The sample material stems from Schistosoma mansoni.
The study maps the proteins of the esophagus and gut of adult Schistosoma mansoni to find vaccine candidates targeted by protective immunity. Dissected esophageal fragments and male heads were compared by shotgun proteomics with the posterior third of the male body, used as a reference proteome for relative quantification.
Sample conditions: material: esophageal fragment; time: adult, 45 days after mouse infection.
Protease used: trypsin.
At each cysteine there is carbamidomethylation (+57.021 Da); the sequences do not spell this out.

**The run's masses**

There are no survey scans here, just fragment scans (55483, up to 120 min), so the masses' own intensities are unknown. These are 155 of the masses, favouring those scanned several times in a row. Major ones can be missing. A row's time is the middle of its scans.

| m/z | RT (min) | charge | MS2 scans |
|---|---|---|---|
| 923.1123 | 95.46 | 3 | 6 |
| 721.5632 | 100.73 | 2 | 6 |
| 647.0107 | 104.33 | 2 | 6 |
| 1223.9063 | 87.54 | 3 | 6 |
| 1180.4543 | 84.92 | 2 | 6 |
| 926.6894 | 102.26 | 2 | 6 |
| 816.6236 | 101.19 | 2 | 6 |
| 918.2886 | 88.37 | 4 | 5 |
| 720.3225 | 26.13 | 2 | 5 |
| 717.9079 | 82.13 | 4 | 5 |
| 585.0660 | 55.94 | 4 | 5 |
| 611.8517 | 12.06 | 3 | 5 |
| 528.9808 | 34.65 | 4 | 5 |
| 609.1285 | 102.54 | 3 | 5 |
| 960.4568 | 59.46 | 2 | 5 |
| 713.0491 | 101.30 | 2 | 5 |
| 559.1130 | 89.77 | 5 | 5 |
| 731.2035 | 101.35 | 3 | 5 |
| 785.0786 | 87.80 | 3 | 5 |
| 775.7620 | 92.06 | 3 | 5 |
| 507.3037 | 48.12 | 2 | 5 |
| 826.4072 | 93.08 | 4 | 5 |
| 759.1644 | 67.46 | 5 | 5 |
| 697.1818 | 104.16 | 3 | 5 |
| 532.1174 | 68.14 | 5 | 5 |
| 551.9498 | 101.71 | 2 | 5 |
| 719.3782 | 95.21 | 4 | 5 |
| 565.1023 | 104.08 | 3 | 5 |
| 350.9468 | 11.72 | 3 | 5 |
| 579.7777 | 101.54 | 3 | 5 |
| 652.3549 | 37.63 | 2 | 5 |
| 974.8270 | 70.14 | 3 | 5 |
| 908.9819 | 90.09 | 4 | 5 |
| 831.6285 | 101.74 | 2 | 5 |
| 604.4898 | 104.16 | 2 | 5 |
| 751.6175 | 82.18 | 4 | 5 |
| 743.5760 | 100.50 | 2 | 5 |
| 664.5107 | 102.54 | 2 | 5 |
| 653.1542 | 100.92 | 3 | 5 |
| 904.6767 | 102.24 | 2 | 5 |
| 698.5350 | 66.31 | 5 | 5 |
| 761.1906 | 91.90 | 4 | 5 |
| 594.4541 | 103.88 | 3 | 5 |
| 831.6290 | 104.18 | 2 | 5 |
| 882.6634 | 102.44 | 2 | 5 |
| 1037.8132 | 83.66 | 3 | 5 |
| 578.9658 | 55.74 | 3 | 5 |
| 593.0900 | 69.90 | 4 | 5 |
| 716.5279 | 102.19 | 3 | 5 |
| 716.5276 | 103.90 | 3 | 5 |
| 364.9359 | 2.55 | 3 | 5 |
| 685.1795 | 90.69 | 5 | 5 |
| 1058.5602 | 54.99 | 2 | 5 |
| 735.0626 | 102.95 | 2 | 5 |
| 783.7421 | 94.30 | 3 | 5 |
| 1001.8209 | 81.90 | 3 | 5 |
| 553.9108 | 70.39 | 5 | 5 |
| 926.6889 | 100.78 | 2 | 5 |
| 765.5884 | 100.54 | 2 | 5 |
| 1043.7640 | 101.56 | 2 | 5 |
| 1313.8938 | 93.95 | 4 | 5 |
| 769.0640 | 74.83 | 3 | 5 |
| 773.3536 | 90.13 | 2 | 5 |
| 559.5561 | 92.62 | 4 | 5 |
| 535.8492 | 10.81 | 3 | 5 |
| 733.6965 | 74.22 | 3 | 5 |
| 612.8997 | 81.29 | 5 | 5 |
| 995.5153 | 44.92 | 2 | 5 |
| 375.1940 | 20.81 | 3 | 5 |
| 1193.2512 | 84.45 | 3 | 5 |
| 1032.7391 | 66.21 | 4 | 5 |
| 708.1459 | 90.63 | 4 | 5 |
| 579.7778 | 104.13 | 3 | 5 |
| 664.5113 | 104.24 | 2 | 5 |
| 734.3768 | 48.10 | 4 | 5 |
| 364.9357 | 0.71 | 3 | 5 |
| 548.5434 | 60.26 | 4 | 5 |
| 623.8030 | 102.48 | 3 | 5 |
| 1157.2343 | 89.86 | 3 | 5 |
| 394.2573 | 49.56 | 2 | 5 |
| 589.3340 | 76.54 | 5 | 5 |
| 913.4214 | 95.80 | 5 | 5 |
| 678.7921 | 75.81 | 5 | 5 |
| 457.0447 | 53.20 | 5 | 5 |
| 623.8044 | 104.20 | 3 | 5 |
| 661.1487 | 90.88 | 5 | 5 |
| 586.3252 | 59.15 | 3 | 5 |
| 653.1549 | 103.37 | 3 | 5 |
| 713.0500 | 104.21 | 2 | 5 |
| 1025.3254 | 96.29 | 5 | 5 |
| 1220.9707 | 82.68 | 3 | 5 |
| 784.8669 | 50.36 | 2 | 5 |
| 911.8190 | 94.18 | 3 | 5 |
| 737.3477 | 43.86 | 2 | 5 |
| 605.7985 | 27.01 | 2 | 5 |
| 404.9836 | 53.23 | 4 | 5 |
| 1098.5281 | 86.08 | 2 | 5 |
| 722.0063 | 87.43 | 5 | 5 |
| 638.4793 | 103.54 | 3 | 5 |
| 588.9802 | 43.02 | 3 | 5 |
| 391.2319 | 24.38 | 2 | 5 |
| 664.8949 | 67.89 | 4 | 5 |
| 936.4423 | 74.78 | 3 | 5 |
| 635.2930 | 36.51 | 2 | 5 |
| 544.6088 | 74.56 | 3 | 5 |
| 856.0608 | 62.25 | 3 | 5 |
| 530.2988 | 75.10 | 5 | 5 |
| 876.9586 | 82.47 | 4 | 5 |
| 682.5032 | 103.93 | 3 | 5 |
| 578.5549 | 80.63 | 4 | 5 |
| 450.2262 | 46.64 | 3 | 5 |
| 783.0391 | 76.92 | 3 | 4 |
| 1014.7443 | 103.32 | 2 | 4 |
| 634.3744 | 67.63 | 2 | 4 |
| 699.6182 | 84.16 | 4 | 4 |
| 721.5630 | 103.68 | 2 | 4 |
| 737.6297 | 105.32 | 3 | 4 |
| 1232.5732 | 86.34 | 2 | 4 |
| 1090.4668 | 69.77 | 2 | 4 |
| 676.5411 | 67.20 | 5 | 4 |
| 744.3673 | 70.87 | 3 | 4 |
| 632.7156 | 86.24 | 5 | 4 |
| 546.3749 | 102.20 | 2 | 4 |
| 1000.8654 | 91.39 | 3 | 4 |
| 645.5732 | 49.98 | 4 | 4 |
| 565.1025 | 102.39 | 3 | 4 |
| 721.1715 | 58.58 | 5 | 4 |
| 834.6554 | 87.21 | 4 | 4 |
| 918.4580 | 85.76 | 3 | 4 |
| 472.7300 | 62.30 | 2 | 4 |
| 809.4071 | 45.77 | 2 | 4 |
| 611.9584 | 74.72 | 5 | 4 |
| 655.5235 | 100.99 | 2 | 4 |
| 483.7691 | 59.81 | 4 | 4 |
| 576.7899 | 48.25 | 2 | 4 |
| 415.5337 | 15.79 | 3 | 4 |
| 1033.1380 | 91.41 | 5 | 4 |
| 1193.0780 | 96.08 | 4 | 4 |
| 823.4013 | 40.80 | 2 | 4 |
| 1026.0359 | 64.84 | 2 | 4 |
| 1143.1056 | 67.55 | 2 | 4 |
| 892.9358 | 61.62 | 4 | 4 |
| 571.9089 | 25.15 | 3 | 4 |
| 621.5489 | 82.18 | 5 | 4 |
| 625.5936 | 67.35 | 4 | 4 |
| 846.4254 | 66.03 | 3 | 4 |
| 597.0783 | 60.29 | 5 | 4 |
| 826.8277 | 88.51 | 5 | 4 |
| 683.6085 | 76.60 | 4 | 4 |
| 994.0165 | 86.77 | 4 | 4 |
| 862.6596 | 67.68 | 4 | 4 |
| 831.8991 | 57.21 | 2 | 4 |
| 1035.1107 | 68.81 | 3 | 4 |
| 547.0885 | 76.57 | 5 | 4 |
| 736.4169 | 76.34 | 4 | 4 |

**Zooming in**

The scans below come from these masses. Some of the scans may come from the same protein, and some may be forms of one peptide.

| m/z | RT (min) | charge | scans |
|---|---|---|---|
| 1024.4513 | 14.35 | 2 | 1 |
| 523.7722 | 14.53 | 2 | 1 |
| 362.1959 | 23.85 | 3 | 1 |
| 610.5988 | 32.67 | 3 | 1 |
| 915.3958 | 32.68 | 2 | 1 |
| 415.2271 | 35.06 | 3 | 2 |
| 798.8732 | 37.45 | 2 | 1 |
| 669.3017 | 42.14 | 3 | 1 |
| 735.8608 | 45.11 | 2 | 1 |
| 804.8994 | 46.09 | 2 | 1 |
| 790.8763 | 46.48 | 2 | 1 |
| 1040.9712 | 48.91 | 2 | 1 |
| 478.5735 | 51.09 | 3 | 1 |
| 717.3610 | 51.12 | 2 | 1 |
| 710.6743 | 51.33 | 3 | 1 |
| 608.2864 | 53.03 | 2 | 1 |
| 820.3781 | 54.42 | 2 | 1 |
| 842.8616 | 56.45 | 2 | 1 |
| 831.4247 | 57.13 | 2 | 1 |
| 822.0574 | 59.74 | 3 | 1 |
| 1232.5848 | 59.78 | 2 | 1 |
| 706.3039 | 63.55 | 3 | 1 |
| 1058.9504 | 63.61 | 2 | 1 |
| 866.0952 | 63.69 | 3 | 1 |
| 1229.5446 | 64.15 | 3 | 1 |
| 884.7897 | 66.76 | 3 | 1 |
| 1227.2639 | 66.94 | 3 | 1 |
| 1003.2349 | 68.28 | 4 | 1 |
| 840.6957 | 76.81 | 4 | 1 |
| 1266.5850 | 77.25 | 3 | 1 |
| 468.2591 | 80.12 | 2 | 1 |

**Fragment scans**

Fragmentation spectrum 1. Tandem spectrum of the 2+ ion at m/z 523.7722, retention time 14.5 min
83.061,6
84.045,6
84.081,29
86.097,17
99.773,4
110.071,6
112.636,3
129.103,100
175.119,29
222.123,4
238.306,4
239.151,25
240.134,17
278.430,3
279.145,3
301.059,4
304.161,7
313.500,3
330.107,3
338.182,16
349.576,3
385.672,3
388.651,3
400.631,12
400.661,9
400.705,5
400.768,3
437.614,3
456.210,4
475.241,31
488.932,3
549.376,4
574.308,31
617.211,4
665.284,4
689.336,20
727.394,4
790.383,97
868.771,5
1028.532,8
Proposed sequence: QKTDVHYR
Probability correct: 99%
Peak annotations:
  84.045 immonium Q-NH3
  84.081 immonium K-NH3
  110.071 immonium H
  175.119 y(1)
  239.151 b(2)-H2O
  240.134 b(2)-NH3
  279.145 y(4)-NH3(2+)
  338.182 y(2)
  456.210 b(4)-NH3
  475.241 y(3)
  574.308 y(4)
  689.336 y(5)
  790.383 y(6)

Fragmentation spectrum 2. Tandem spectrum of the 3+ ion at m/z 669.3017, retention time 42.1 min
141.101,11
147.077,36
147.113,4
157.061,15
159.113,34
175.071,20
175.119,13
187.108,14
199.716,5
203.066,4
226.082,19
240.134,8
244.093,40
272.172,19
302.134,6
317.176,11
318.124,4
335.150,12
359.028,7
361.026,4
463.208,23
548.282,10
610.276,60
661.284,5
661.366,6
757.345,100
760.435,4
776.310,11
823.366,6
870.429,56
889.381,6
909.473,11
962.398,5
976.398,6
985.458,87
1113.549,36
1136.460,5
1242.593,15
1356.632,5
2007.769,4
Proposed sequence: SSSVDSSNEKDIFFQCR
Probability correct: 99%
Peak annotations:
  147.077 a(2)
  157.061 b(2)-H2O
  159.113 int SV-CO
  175.071 b(2)
  175.119 y(1)
  187.108 int SV
  203.066 int DS
  244.093 b(3)-H2O
  302.134 int SVD
  318.124 y(2)-NH3
  335.150 y(2)
  463.208 y(3)
  610.276 y(4)
  757.345 y(5)
  823.366 y(13)(2+)
  870.429 y(6)
  985.458 y(7)
  1113.549 y(8)
  1136.460 b(11)
  1242.593 y(9)
  1356.632 y(10)

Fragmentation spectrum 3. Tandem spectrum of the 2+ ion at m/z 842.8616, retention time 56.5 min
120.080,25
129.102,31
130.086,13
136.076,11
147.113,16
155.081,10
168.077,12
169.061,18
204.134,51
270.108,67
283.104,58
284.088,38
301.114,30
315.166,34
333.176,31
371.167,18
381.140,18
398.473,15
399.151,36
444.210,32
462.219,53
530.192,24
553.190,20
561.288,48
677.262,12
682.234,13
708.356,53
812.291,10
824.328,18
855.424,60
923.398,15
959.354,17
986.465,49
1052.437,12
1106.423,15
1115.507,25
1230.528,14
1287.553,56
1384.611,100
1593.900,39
Proposed sequence: QGDPGDEMFFVEEGK
Probability correct: 99%
Peak annotations:
  120.080 immonium F
  129.102 y(1)-H2O
  130.086 y(1)-NH3
  147.113 y(1)
  155.081 int PG
  168.077 b(2)-H2O
  169.061 b(2)-NH3
  204.134 y(2)
  270.108 int GDP
  283.104 b(3)-H2O
  284.088 b(3)-NH3
  301.114 b(3)
  315.166 y(3)-H2O
  333.176 y(3)
  381.140 b(4)-NH3
  399.151 int PGDE
  444.210 y(4)-H2O
  462.219 y(4)
  530.192 int PGDEM
  553.190 b(6)-NH3
  561.288 y(5)
  677.262 int PGDEMF
  682.234 b(7)-NH3
  708.356 y(6)
  812.291 b(8)-H2O
  855.424 y(7)
  959.354 b(9)-H2O
  986.465 y(8)
  1106.423 b(10)-H2O
  1115.507 y(9)
  1230.528 y(10)
  1287.553 y(11)
  1384.611 y(12)

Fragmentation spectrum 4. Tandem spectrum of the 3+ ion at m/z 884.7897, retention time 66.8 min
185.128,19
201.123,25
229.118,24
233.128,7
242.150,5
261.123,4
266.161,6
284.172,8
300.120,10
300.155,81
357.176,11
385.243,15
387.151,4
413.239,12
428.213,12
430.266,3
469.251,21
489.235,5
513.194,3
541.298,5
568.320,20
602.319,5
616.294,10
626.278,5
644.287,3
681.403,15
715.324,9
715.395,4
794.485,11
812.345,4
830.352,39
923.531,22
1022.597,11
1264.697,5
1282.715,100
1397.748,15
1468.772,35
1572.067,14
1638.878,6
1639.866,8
Proposed sequence: AIDLQPSDSSGLADPYVEIIVGQHK
Probability correct: 99%
Peak annotations:
  185.128 b(2)
  201.123 int ID-CO
  229.118 int ID
  233.128 int PY-CO
  242.150 int LQ
  261.123 int PY
  266.161 y(2)-H2O
  284.172 y(2)
  300.120 int PSD
  300.155 b(3)
  357.176 int DLQ
  385.243 a(4)
  387.151 int PSDS
  413.239 b(4)
  469.251 y(4)
  489.235 int PYVE
  541.298 b(5)
  568.320 y(5)
  602.319 int PYVEI
  681.403 y(6)
  794.485 y(7)
  923.531 y(8)
  1022.597 y(9)
  1264.697 y(11)-H2O
  1282.715 y(11)
  1397.748 y(12)
  1468.772 y(13)
  1638.878 y(15)

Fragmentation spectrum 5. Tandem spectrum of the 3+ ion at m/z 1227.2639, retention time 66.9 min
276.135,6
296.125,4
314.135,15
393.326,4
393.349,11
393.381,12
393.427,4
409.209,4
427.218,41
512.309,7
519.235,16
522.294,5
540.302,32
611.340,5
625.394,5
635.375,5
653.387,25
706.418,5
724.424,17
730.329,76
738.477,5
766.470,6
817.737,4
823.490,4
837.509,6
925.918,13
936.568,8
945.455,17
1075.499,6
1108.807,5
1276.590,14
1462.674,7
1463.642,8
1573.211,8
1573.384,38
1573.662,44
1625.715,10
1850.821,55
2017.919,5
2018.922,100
Proposed sequence: LPSEILLAVCDSYSLPAPQYGETTESKPNPSCR
Probability correct: 90%
Peak annotations:
  296.125 int PSE-H2O
  314.135 int PSE
  409.209 b(4)-H2O
  427.218 b(4)
  512.309 a(5)
  519.235 y(4)
  522.294 b(5)-H2O
  540.302 b(5)
  625.394 a(6)
  635.375 b(6)-H2O
  653.387 b(6)
  730.329 y(6)
  738.477 a(7)
  766.470 b(7)
  837.509 b(8)
  925.918 y(16)(2+)
  936.568 b(9)
  945.455 y(8)
  1276.590 y(11)
  1462.674 y(13)
  1625.715 y(14)
  1850.821 y(16)
  2018.922 y(18)

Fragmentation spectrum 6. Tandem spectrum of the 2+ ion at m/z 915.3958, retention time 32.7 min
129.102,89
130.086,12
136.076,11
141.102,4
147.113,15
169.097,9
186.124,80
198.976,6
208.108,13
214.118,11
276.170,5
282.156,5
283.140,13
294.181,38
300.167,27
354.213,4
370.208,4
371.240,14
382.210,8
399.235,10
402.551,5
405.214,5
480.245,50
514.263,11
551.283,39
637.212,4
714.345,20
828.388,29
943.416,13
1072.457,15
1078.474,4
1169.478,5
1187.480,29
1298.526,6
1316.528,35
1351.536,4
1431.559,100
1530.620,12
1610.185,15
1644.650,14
Proposed sequence: GKNVDEDEDNYAGEFK
Probability correct: 99%
Peak annotations:
  129.102 y(1)-H2O
  130.086 y(1)-NH3
  136.076 immonium Y
  147.113 y(1)
  169.097 b(2)-NH3
  186.124 b(2)
  214.118 int NV
  276.170 y(2)-H2O
  282.156 b(3)-H2O
  283.140 b(3)-NH3
  294.181 y(2)
  300.167 b(3)
  371.240 a(4)
  382.210 b(4)-NH3
  399.235 b(4)
  405.214 y(3)-H2O
  480.245 y(4)
  514.263 b(5)
  551.283 y(5)
  714.345 y(6)
  828.388 y(7)
  943.416 y(8)
  1072.457 y(9)
  1169.478 y(10)-H2O
  1187.480 y(10)
  1298.526 y(11)-H2O
  1316.528 y(11)
  1431.559 y(12)
  1530.620 y(13)

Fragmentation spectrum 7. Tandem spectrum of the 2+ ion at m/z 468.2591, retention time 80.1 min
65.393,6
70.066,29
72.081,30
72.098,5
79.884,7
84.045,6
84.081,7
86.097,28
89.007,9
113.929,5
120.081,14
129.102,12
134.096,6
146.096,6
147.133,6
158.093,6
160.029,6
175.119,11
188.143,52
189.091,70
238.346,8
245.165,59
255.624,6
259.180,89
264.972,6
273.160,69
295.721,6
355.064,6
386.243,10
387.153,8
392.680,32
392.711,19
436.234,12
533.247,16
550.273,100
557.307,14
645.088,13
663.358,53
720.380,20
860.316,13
Proposed sequence: unknown

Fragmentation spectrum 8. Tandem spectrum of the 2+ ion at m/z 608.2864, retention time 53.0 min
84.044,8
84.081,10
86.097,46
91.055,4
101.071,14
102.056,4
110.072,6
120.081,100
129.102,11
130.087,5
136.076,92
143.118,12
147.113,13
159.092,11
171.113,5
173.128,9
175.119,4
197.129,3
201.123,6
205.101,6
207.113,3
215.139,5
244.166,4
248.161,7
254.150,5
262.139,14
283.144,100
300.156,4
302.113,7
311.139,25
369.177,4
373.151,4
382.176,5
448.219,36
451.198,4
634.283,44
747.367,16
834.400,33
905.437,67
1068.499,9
Proposed sequence: FYASIGEWDK
Probability correct: 99%
Peak annotations:
  84.044 immonium E-H2O
  84.081 immonium K-NH3
  86.097 immonium L/I
  102.056 immonium E
  120.081 immonium F
  129.102 y(1)-H2O
  130.087 y(1)-NH3
  136.076 immonium Y
  143.118 int IG-CO
  147.113 y(1)
  159.092 immonium W
  171.113 int IG
  173.128 int SI-CO
  201.123 int SI
  262.139 y(2)
  283.144 a(2)
  300.156 int IGE
  302.113 int WD
  311.139 b(2)
  373.151 int GEW
  382.176 b(3)
  448.219 y(3)
  451.198 b(4)-H2O
  634.283 y(5)
  747.367 y(6)
  834.400 y(7)
  905.437 y(8)
  1068.499 y(9)

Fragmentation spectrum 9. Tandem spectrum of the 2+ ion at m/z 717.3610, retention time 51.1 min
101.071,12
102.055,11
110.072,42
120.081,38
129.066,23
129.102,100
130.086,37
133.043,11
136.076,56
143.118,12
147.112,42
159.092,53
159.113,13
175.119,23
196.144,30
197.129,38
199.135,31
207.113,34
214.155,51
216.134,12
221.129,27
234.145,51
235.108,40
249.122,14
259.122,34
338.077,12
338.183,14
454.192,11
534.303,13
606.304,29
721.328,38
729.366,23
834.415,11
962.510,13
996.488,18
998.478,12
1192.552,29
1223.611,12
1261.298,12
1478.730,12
Proposed sequence: QIDDKIDWWSK
Probability correct: 90%
Peak annotations:
  101.071 a(1)
  129.102 y(1)-H2O
  130.086 y(1)-NH3
  147.112 y(1)
  159.092 immonium W
  214.155 a(2)
  216.134 y(2)-H2O
  234.145 y(2)
  454.192 b(4)-H2O
  606.304 y(4)
  721.328 y(5)
  834.415 y(6)
  962.510 y(7)
  996.488 b(8)-H2O
  1192.552 y(9)

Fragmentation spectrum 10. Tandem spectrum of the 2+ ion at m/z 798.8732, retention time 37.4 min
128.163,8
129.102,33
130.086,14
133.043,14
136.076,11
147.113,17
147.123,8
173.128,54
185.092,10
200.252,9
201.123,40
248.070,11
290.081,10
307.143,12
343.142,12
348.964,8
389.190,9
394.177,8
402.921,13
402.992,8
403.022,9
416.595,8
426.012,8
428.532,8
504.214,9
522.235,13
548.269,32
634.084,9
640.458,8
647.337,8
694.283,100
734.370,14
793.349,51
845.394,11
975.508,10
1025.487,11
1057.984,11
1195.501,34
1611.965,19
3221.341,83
Proposed sequence: CSLNM[Oxidation]LQSVGNETK
Probability correct: 90%
Peak annotations:
  129.102 y(1)-H2O
  130.086 y(1)-NH3
  133.043 a(1)
  147.113 y(1)
  248.070 b(2)
  343.142 b(3)-H2O
  548.269 y(5)
  647.337 y(6)
  734.370 y(7)
  845.394 y(8)-NH3
  975.508 y(9)

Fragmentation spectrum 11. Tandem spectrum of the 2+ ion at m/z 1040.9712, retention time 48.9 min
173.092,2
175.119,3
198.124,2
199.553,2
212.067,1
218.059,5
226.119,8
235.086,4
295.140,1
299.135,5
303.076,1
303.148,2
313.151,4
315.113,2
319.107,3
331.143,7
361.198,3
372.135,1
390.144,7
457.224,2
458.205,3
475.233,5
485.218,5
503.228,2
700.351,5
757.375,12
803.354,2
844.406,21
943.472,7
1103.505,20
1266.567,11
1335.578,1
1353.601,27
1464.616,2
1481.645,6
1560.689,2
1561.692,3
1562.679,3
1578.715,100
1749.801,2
Proposed sequence: ATCGLPQSYCVSGPNQWR
Probability correct: 99%
Peak annotations:
  173.092 b(2)
  175.119 y(1)
  198.124 int PQ-CO
  218.059 int CG
  226.119 int PQ
  295.140 int PQS-H2O
  313.151 int PQS
  315.113 b(3)-H2O
  319.107 int TCG
  331.143 int CGL
  361.198 y(2)
  372.135 b(4)-H2O
  390.144 b(4)
  475.233 a(5)
  485.218 b(5)-H2O
  503.228 b(5)
  700.351 y(5)
  757.375 y(6)
  844.406 y(7)
  943.472 y(8)
  1103.505 y(9)
  1266.567 y(10)
  1335.578 y(11)-H2O
  1353.601 y(11)
  1481.645 y(12)
  1560.689 y(13)-H2O
  1561.692 y(13)-NH3
  1578.715 y(13)

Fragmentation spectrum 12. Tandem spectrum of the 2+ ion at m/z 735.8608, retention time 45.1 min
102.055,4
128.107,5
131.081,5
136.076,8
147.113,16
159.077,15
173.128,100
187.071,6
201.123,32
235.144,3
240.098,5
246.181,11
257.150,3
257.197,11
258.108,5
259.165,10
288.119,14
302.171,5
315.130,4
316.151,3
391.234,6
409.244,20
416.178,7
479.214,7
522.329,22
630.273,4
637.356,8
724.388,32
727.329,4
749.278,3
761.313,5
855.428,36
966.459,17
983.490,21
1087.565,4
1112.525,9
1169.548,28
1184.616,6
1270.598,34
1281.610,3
Proposed sequence: SITGEQMSDIYVK
Probability correct: 99%
Peak annotations:
  102.055 immonium E
  131.081 int TG-CO
  136.076 immonium Y
  147.113 y(1)
  159.077 int TG
  173.128 a(2)
  187.071 int GE
  201.123 b(2)
  240.098 int EQ-H2O
  246.181 y(2)
  258.108 int EQ
  288.119 int TGE
  302.171 b(3)
  315.130 int GEQ
  316.151 int SDI
  391.234 y(3)-H2O
  409.244 y(3)
  416.178 int TGEQ
  479.214 int SDIY
  522.329 y(4)
  637.356 y(5)
  724.388 y(6)
  855.428 y(7)
  966.459 y(8)-NH3
  983.490 y(8)
  1112.525 y(9)
  1169.548 y(10)
  1270.598 y(11)

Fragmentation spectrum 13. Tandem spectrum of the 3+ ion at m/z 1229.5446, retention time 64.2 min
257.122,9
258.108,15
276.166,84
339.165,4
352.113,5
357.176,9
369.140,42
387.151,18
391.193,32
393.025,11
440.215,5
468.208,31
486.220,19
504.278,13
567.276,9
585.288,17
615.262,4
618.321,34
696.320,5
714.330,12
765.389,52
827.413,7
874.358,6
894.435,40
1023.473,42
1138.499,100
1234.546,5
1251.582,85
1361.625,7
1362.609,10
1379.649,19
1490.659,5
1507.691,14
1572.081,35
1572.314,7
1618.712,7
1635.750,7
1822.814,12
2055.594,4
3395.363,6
Proposed sequence: none found

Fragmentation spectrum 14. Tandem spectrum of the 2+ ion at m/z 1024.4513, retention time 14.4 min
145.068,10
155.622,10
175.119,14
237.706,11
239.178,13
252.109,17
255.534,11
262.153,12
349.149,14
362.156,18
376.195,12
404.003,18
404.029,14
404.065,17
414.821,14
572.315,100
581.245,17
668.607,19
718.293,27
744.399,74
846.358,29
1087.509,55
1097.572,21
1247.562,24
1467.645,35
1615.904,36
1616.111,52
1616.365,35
Proposed sequence: HNQSNHQDNNDATPVNSR
Probability correct: 99%
Peak annotations:
  175.119 y(1)
  252.109 b(2)
  262.153 y(2)
  362.156 b(3)-H2O
  376.195 y(3)
  572.315 y(5)
  581.245 b(5)
  718.293 b(6)
  744.399 y(7)
  846.358 b(7)
  1087.509 y(10)
  1467.645 y(13)

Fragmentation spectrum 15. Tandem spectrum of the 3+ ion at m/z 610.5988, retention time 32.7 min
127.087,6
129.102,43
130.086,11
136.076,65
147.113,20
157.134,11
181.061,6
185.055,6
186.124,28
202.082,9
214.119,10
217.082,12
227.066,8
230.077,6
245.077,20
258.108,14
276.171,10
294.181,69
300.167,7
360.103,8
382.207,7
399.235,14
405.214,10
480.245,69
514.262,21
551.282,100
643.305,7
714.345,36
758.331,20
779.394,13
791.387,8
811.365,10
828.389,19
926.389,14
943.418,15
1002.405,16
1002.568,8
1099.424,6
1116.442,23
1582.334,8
The same neutral mass as scan 6, in a different charge state and at about the same time. The peaks in common include that scan's b(5), y(1), y(2), y(4), y(5), y(6), y(7) and y(8).
Proposed sequence: GKNVDEDEDNYAGEFK
Probability correct: 99%
Peak annotations:
  129.102 y(1)-H2O
  130.086 y(1)-NH3
  136.076 immonium Y
  147.113 y(1)
  186.124 b(2)
  202.082 int DN-CO
  214.119 int NV
  217.082 int DE-CO
  227.066 int DE-H2O
  230.077 int DN
  245.077 int DE
  258.108 int AGE
  276.171 y(2)-H2O
  294.181 y(2)
  300.167 b(3)
  360.103 int DED
  382.207 b(4)-NH3
  399.235 b(4)
  405.214 y(3)-H2O
  480.245 y(4)
  514.262 b(5)
  551.282 y(5)
  643.305 b(6)
  714.345 y(6)
  758.331 b(7)
  811.365 y(7)-NH3
  828.389 y(7)
  926.389 y(8)-NH3
  943.418 y(8)
  1002.405 b(9)
  1099.424 b(10)-NH3
  1116.442 b(10)

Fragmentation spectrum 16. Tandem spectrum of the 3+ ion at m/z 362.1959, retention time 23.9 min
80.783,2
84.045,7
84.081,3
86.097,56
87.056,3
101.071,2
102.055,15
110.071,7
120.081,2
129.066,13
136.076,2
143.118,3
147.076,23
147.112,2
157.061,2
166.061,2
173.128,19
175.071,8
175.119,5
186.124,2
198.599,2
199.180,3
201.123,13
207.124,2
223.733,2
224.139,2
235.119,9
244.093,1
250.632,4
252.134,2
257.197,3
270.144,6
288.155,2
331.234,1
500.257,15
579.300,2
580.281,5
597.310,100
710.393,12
Proposed sequence: SSSIIPHSTR
Probability correct: 99%
Peak annotations:
  86.097 immonium L/I
  110.071 immonium H
  147.076 a(2)
  157.061 b(2)-H2O
  173.128 int SI-CO
  175.071 b(2)
  175.119 y(1)
  201.123 int SI
  207.124 int PH-CO
  235.119 int PH
  244.093 b(3)-H2O
  250.632 y(4)(2+)
  270.144 int SSI-H2O
  288.155 int SSI
  500.257 y(4)
  579.300 y(5)-H2O
  580.281 y(5)-NH3
  597.310 y(5)
  710.393 y(6)

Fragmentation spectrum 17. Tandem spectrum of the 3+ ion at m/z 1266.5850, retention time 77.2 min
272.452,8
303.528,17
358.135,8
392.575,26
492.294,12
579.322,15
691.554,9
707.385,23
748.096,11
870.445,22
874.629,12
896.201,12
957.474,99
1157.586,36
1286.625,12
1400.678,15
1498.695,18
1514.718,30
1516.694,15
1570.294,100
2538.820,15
Proposed sequence: STIDM[Oxidation]NNEISAAELFESSTNLNNESLSYQSGFLR
Probability correct: 90%
Peak annotations:
  358.135 int NNE
  492.294 y(4)
  579.322 y(5)
  707.385 y(6)
  870.445 y(7)
  957.474 y(8)
  1157.586 y(10)
  1286.625 y(11)
  1400.678 y(12)
  1514.718 y(13)

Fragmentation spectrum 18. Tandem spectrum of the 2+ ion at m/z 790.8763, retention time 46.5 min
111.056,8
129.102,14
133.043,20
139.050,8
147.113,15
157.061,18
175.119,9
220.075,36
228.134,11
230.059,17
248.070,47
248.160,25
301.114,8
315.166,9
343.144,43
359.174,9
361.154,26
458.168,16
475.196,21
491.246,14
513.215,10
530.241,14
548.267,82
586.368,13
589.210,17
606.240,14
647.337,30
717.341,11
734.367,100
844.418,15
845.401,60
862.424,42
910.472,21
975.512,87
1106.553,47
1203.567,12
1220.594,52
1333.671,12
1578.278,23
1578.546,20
Relative to scan 10, this peptide measures about 15.99 Da lighter. Recurring here: that scan's b(2), y(1), y(5), y(6), y(7) and y(9).
Proposed sequence: CSLNMLQSVGNETK
Probability correct: 99%
Peak annotations:
  129.102 y(1)-H2O
  133.043 a(1)
  147.113 y(1)
  220.075 a(2)
  228.134 int LN
  230.059 b(2)-H2O
  248.070 b(2)
  248.160 y(2)
  301.114 int GNE
  315.166 int SLN
  343.144 b(3)-H2O
  359.174 y(7)-NH3(2+)
  361.154 b(3)
  458.168 b(4)-NH3
  475.196 b(4)
  491.246 y(4)
  548.267 y(5)
  589.210 b(5)-NH3
  606.240 b(5)
  647.337 y(6)
  717.341 y(7)-NH3
  734.367 y(7)
  844.418 y(8)-H2O
  845.401 y(8)-NH3
  862.424 y(8)
  975.512 y(9)
  1106.553 y(10)
  1203.567 y(11)-NH3
  1220.594 y(11)
  1333.671 y(12)

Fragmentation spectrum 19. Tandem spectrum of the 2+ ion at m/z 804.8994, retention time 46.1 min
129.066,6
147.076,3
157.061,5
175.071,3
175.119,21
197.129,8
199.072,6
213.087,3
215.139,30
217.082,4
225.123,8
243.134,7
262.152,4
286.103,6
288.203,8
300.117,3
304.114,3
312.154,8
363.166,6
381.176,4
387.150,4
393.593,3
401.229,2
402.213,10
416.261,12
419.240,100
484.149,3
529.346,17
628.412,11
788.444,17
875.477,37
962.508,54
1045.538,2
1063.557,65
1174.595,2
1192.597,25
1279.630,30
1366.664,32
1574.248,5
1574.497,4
Proposed sequence: ELSSETSSCVLQIR
Probability correct: 99%
Peak annotations:
  147.076 int SS-CO
  157.061 int SS-H2O
  175.071 int SS
  175.119 y(1)
  199.072 int SE-H2O
  215.139 a(2)
  217.082 int SE
  225.123 b(2)-H2O
  243.134 b(2)
  286.103 int SSE-H2O
  288.203 y(2)
  304.114 int SSE
  312.154 b(3)-H2O
  416.261 y(3)
  529.346 y(4)
  628.412 y(5)
  788.444 y(6)
  875.477 y(7)
  962.508 y(8)
  1045.538 y(9)-H2O
  1063.557 y(9)
  1174.595 y(10)-H2O
  1192.597 y(10)
  1279.630 y(11)
  1366.664 y(12)

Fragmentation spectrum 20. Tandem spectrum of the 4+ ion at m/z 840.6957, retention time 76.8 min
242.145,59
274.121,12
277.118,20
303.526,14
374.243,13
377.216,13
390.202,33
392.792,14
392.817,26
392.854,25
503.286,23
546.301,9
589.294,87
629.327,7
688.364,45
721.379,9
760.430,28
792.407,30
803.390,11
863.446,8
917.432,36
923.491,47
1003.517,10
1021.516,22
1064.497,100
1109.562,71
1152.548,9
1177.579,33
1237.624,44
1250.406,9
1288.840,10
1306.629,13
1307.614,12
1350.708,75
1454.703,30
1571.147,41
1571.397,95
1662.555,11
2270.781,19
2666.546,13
Proposed sequence: LQITPAVRLDTETTWANVLQWYTIEKNR
Probability correct: 90%
Peak annotations:
  242.145 b(2)
  546.301 y(4)
  760.430 y(6)
  863.446 b(15)(2+)
  923.491 y(7)
  1003.517 y(16)-NH3(2+)
  1109.562 y(8)
  1237.624 y(9)
  1350.708 y(10)
Likely co-fragmented peptide: IIFELFNDVPDTTR (2+), giving b(3) 374.243, b(4) 503.286, y(5) 589.294, y(7) 803.390, y(8) 917.432, y(9) 1064.497, y(10) 1177.579

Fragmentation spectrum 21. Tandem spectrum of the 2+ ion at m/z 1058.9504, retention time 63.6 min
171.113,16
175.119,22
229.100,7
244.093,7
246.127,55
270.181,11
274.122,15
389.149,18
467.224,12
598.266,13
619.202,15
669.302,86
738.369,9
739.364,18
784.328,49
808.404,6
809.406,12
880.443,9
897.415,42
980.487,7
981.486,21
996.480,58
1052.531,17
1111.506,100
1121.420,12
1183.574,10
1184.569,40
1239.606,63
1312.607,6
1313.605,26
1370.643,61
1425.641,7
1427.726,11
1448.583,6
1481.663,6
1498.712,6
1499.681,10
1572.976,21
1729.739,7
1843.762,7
Proposed sequence: CLDDDQMKDVIDAMYER
Probability correct: 99%
Peak annotations:
  175.119 y(1)
  244.093 int DQ
  246.127 a(2)
  274.122 b(2)
  389.149 b(3)
  467.224 y(3)
  598.266 y(4)
  619.202 b(5)
  669.302 y(5)
  784.328 y(6)
  897.415 y(7)
  996.480 y(8)
  1111.506 y(9)
  1121.420 b(9)
  1239.606 y(10)
  1370.643 y(11)
  1481.663 y(12)-NH3
  1498.712 y(12)

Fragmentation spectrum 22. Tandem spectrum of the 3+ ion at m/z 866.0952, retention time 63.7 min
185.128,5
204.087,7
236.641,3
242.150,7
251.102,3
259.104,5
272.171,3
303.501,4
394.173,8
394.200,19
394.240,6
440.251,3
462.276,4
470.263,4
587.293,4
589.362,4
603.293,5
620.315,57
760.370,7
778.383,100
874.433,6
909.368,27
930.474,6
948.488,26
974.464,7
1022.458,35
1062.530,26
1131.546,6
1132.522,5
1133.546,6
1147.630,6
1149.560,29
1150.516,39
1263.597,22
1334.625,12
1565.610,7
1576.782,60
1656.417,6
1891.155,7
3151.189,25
Proposed sequence: DGNIDHQELQLALSNGIGTPFNSR
Probability correct: 90%
Peak annotations:
  185.128 int LA
  242.150 int LQ
  259.104 a(3)
  603.293 y(5)-NH3
  620.315 y(5)
  760.370 y(7)-H2O
  778.383 y(7)
  874.433 y(8)-NH3
  909.368 b(8)
  930.474 y(9)-H2O
  948.488 y(9)
  1022.458 b(9)
  1062.530 y(10)
  1131.546 y(11)-H2O
  1149.560 y(11)
  1150.516 b(10)
  1263.597 b(11)
  1334.625 b(12)

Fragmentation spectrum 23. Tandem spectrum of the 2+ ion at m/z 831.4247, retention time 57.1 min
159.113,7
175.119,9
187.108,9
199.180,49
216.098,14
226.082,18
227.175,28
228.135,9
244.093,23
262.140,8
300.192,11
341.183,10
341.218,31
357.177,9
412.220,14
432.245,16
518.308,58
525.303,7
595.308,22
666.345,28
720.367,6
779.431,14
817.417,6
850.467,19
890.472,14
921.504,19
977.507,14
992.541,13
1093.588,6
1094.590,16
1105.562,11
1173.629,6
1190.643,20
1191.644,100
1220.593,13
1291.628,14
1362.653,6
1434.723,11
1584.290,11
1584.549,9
Proposed sequence: SVLAADQSGLSDPFVR
Probability correct: 99%
Peak annotations:
  159.113 a(2)
  175.119 y(1)
  187.108 b(2)
  300.192 b(3)
  518.308 y(4)
  720.367 y(6)
  890.472 y(8)
  977.507 y(9)
  1105.562 y(10)
  1220.593 y(11)
  1291.628 y(12)
  1362.653 y(13)

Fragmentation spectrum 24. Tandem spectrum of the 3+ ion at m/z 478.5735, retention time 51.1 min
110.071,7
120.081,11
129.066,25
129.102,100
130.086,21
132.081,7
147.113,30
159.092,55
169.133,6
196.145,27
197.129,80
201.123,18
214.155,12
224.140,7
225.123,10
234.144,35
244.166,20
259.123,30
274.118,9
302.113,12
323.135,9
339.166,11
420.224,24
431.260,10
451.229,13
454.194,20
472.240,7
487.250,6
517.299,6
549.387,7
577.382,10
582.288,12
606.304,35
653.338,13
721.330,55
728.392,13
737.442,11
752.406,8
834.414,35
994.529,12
Same neutral mass as scan 9, at another charge and at about the same time. The peaks in common include that scan's y(1), y(2), y(4), y(5) and y(6).
Proposed sequence: QIDDKIDWWSK
Probability correct: 99%
Peak annotations:
  129.102 y(1)-H2O
  130.086 y(1)-NH3
  147.113 y(1)
  159.092 immonium W
  214.155 a(2)
  224.140 b(2)-H2O
  225.123 b(2)-NH3
  234.144 y(2)
  274.118 int WS
  302.113 int DW
  339.166 b(3)-H2O
  420.224 y(3)
  454.194 b(4)-H2O
  472.240 int IDDK
  582.288 b(5)-H2O
  606.304 y(4)
  721.330 y(5)
  834.414 y(6)

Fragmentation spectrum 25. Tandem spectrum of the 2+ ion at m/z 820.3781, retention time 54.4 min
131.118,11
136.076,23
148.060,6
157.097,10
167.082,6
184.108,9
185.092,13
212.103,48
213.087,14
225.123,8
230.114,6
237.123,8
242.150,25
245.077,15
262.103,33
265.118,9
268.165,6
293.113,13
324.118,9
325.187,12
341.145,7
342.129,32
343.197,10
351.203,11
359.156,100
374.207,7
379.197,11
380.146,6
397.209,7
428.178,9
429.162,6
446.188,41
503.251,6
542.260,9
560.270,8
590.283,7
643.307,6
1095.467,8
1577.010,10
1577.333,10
Proposed sequence: LQTYEGPLYESPNE
Probability correct: 90%
Peak annotations:
  136.076 immonium Y
  148.060 y(1)
  157.097 int SP-CO
  167.082 int SP-H2O
  184.108 int PN-CO
  185.092 int SP
  212.103 int PN
  225.123 b(2)-NH3
  230.114 int QT
  237.123 int TY-CO
  242.150 b(2)
  245.077 y(2)-NH3
  262.103 y(2)
  265.118 int TY
  268.165 int GPL
  293.113 int YE
  325.187 b(3)-H2O
  341.145 y(3)-H2O
  342.129 y(3)-NH3
  343.197 b(3)
  359.156 y(3)
  374.207 int PLY
  380.146 int YES
  397.209 int EGPL
  428.178 y(4)-H2O
  429.162 y(4)-NH3
  446.188 y(4)
  503.251 int PLYE
  590.283 int PLYES

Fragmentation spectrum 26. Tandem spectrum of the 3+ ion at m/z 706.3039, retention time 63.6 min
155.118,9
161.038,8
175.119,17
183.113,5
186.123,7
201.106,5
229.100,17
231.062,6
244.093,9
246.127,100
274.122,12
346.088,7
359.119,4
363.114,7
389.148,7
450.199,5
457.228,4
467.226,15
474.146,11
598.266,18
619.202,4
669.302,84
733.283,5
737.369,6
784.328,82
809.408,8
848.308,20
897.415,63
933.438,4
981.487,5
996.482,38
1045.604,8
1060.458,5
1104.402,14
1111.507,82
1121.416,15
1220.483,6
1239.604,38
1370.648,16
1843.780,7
Same neutral mass as scan 21, at another charge and at about the same time. The peaks in common include scan 21's y(4), y(5), y(6), y(7), y(8), y(9), y(10) and y(11).
Proposed sequence: CLDDDQMKDVIDAMYER
Probability correct: 99%
Peak annotations:
  175.119 y(1)
  231.062 int DD
  244.093 int DQ
  246.127 a(2)
  274.122 b(2)
  346.088 int DDD
  359.119 int DDQ
  389.148 b(3)
  450.199 y(3)-NH3
  467.226 y(3)
  474.146 int DDDQ
  598.266 y(4)
  619.202 b(5)
  669.302 y(5)
  784.328 y(6)
  897.415 y(7)
  996.482 y(8)
  1104.402 b(9)-NH3
  1111.507 y(9)
  1121.416 b(9)
  1220.483 b(10)
  1239.604 y(10)
  1370.648 y(11)
  1843.780 y(15)

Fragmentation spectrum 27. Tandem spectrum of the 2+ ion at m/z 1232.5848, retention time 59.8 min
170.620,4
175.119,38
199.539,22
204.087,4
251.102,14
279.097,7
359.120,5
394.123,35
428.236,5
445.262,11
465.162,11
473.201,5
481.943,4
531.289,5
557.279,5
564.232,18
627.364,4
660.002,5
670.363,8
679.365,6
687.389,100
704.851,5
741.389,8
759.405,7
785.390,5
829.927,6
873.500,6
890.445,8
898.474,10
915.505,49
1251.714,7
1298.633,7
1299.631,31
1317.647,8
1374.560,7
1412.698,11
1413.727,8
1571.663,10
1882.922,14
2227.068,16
Proposed sequence: DYDAVGADDIIGQTDIDLENRR
Probability correct: 90%
Peak annotations:
  175.119 y(1)
  251.102 a(2)
  279.097 b(2)
  359.120 int GADD
  394.123 b(3)
  428.236 y(3)-NH3
  445.262 y(3)
  465.162 b(4)
  557.279 y(4)-NH3
  564.232 b(5)
  670.363 y(5)-NH3
  687.389 y(5)
  785.390 y(6)-NH3
  898.474 y(7)-NH3
  915.505 y(7)
  1298.633 y(11)-H2O
  1299.631 y(11)-NH3
  1882.922 y(17)-H2O

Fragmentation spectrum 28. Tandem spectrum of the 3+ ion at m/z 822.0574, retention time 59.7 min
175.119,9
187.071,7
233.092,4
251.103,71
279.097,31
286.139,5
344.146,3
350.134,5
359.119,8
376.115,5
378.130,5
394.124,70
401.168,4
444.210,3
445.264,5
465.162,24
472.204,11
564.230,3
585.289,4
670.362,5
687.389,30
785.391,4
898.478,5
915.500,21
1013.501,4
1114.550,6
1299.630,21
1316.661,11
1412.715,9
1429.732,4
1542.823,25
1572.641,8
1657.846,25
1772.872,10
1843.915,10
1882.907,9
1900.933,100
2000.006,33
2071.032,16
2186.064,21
Same neutral mass as scan 27, in a different charge state and at about the same time. Shared peaks include that scan's b(2), b(3), b(4), b(5), y(1), y(3), y(5) and y(7).
Proposed sequence: DYDAVGADDIIGQTDIDLENRR
Probability correct: 99%
Peak annotations:
  175.119 y(1)
  187.071 int DA
  251.103 a(2)
  279.097 b(2)
  286.139 int DAV
  344.146 int DDI
  350.134 int YDA
  359.119 int GADD
  376.115 b(3)-H2O
  394.124 b(3)
  445.264 y(3)
  465.162 b(4)
  472.204 int DLEN
  564.230 b(5)
  670.362 y(5)-NH3
  687.389 y(5)
  785.391 y(6)-NH3
  898.478 y(7)-NH3
  915.500 y(7)
  1013.501 y(8)-NH3
  1114.550 y(9)-NH3
  1299.630 y(11)-NH3
  1316.661 y(11)
  1412.715 y(12)-NH3
  1429.732 y(12)
  1542.823 y(13)
  1657.846 y(14)
  1772.872 y(15)
  1843.915 y(16)
  1900.933 y(17)
  2000.006 y(18)
  2071.032 y(19)
  2186.064 y(20)

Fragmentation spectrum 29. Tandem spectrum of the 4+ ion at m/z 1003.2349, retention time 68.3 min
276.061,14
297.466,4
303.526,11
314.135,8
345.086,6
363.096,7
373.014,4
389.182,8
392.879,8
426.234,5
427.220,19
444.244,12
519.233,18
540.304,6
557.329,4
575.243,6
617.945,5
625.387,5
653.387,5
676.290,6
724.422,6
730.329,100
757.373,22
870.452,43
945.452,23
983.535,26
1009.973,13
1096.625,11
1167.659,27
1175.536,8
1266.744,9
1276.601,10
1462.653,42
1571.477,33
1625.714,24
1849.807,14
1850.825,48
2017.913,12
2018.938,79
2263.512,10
Compared with scan 5, the neutral mass is about 330.14 Da heavier. Shared peaks include scan 5's y(4), y(6), y(8), y(11), y(13), y(14), y(16) and y(18). Shifted by that mass: that scan's b(4) to 757.373 (b(7) here), b(5) to 870.452 (b(8) here), b(6) to 983.535 (b(9) here), b(7) to 1096.625 (b(10) here), b(8) to 1167.659 (b(11) here).
Proposed sequence: DSKLPSEILLAVCDSYSLPAPQYGETTESKPNPSCR
Probability correct: 90%
Peak annotations:
  314.135 b(3)-NH3
  345.086 int CDS-H2O
  363.096 int CDS
  389.182 int PQY
  426.234 b(4)-H2O
  427.220 b(4)-NH3
  444.244 b(4)
  519.233 y(4)
  540.304 b(10)-NH3(2+)
  575.243 int PQYGE
  653.387 int PSEILL
  676.290 int PQYGET
  730.329 y(6)
  757.373 b(7)
  870.452 b(8)
  945.452 y(8)
  983.535 b(9)
  1009.973 y(18)(2+)
  1096.625 b(10)
  1167.659 b(11)
  1175.536 y(10)
  1266.744 b(12)
  1276.601 y(11)
  1462.653 y(13)
  1625.714 y(14)
  1850.825 y(16)
  2018.938 y(18)

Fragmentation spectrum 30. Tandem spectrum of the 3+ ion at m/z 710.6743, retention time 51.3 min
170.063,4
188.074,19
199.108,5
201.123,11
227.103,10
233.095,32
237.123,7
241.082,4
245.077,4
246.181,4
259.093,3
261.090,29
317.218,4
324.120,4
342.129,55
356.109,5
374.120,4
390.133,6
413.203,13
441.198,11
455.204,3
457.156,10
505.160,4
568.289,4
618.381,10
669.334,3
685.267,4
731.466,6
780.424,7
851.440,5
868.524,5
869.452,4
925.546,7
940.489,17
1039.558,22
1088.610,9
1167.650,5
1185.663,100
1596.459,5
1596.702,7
Proposed sequence: MEEDPEDVPYGHITSLAVK
Probability correct: 99%
Peak annotations:
  199.108 int PE-CO
  201.123 int SL
  227.103 int PE
  233.095 a(2)
  241.082 int EE-H2O
  245.077 int ED
  246.181 y(2)
  259.093 int EE
  261.090 b(2)
  317.218 y(3)
  324.120 int EDP-H2O
  342.129 int EDP
  356.109 int EED-H2O
  374.120 int EED
  390.133 b(3)
  441.198 int PEDV
  455.204 int PYGH
  457.156 int DPED
  505.160 b(4)
  568.289 int PYGHI
  618.381 y(6)
  669.334 int PYGHIT
  731.466 y(7)
  868.524 y(8)
  925.546 y(9)
  1088.610 y(10)
  1167.650 y(11)-H2O
  1185.663 y(11)

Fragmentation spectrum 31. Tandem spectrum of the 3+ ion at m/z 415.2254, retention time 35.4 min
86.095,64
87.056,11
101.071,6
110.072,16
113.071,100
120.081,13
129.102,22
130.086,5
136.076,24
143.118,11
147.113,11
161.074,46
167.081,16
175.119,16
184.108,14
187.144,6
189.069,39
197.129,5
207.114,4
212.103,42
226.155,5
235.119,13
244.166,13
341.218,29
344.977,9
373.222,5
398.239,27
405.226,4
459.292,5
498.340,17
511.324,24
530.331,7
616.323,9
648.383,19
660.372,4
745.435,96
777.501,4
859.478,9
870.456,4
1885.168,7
Proposed sequence: GMVPNPHLGPPK
Probability correct: 99%
Peak annotations:
  86.095 immonium L/I
  87.056 immonium N
  110.072 immonium H
  129.102 y(1)-H2O
  130.086 y(1)-NH3
  147.113 y(1)
  161.074 a(2)
  184.108 int PN-CO
  189.069 b(2)
  197.129 int VP
  212.103 int PN
  226.155 y(2)-H2O
  235.119 int PH
  244.166 y(2)
  341.218 y(3)
  373.222 y(7)(2+)
  398.239 y(4)
  405.226 int PHLG
  511.324 y(5)
  616.323 int PNPHLG
  648.383 y(6)
  745.435 y(7)
  859.478 y(8)

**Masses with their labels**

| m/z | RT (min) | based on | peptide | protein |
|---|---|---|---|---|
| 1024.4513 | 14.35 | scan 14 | HNQSNHQDNNDATPVNSR | PID domain-containing protein (G4LX29) |
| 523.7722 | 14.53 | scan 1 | QKTDVHYR | Fer-1-related (A0A5K4EP01) |
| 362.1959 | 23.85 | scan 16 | SSSIIPHSTR | PID domain-containing protein (G4LX29) |
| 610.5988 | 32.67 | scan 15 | GKNVDEDEDNYAGEFK | Fer-1-related (A0A5K4EP01) |
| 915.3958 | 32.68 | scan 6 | GKNVDEDEDNYAGEFK | Fer-1-related (A0A5K4EP01) |
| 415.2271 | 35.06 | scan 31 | GMVPNPHLGPPK | Fer-1-related (A0A5K4EP01) |
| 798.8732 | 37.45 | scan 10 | CSLNM[Oxidation]LQSVGNETK | Fer-1-related (A0A5K4EP01) |
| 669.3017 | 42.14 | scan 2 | SSSVDSSNEKDIFFQCR | PID domain-containing protein (G4LX29) |
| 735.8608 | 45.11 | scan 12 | SITGEQMSDIYVK | Fer-1-related (A0A5K4EP01) |
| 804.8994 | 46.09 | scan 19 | ELSSETSSCVLQIR | Fer-1-related (A0A5K4EP01) |
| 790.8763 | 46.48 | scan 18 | CSLNMLQSVGNETK | Fer-1-related (A0A5K4EP01) |
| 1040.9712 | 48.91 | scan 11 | ATCGLPQSYCVSGPNQWR | Fer-1-related (A0A5K4EP01) |
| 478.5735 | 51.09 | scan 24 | QIDDKIDWWSK | Fer-1-related (A0A5K4EP01) |
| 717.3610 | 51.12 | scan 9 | QIDDKIDWWSK | Fer-1-related (A0A5K4EP01) |
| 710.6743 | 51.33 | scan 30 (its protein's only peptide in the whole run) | MEEDPEDVPYGHITSLAVK | N-terminal amino-acid N(alpha)-acetyltransferase NatA (A0A5K4EDV6) (rests on one peptide) |
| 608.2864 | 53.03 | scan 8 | FYASIGEWDK | Fer-1-related (A0A5K4EP01) |
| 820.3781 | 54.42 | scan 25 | LQTYEGPLYESPNE | PID domain-containing protein (G4LX29) |
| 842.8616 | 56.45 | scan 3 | QGDPGDEMFFVEEGK | cAMP-dependent protein kinase type II regulatory subunit (G4LV34) |
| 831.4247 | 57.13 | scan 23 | SVLAADQSGLSDPFVR | Fer-1-related (A0A5K4EP01) |
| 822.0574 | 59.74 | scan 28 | DYDAVGADDIIGQTDIDLENRR | Fer-1-related (A0A5K4EP01) |
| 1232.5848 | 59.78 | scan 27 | DYDAVGADDIIGQTDIDLENRR | Fer-1-related (A0A5K4EP01) |
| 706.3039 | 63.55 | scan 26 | CLDDDQMKDVIDAMYER | cAMP-dependent protein kinase type II regulatory subunit (G4LV34) |
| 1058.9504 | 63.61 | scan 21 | CLDDDQMKDVIDAMYER | cAMP-dependent protein kinase type II regulatory subunit (G4LV34) |
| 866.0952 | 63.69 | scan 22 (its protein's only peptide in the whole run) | DGNIDHQELQLALSNGIGTPFNSR | Programmed cell death protein, putative (A0A3Q0KH72) (rests on one peptide) |
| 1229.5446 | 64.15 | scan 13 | no label | - |
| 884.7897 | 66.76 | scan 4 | AIDLQPSDSSGLADPYVEIIVGQHK | Fer-1-related (A0A5K4EP01) |
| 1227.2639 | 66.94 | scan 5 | LPSEILLAVCDSYSLPAPQYGETTESKPNPSCR | Fer-1-related (A0A5K4EP01) |
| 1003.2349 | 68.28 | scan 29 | DSKLPSEILLAVCDSYSLPAPQYGETTESKPNPSCR | Fer-1-related (A0A5K4EP01) |
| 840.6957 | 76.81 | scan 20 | LQITPAVRLDTETTWANVLQWYTIEKNR | Fer-1-related (A0A5K4EP01) |
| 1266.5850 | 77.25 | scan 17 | STIDM[Oxidation]NNEISAAELFESSTNLNNESLSYQSGFLR | PID domain-containing protein (G4LX29) |
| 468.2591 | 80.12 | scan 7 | no label | - |

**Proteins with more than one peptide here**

- Scans 1, 4, 5, 6, 8, 9, 10, 11, 12, 15, 18, 19, 20, 23, 24, 27, 28, 29 and 31: 15 peptides of Fer-1-related (A0A5K4EP01). These scans cover residues 1109-1122, 1166-1181, 1246-1273, 1469-1489, 1529-1544, 1586-1610, 1648-1669, 1675-1728, 1742-1753, 1835-1847, 1857-1864 and 1947-1960 of its 2083 residues.
- Scans 2, 14, 16, 17 and 25: 5 peptides of PID domain-containing protein (G4LX29). These scans cover residues 7-23, 72-81, 154-187, 280-297 and 356-369 of its 369 residues.
- Scans 3, 21 and 26: 2 peptides of cAMP-dependent protein kinase type II regulatory subunit (G4LV34). These scans cover residues 122-138 and 271-285 of its 378 residues.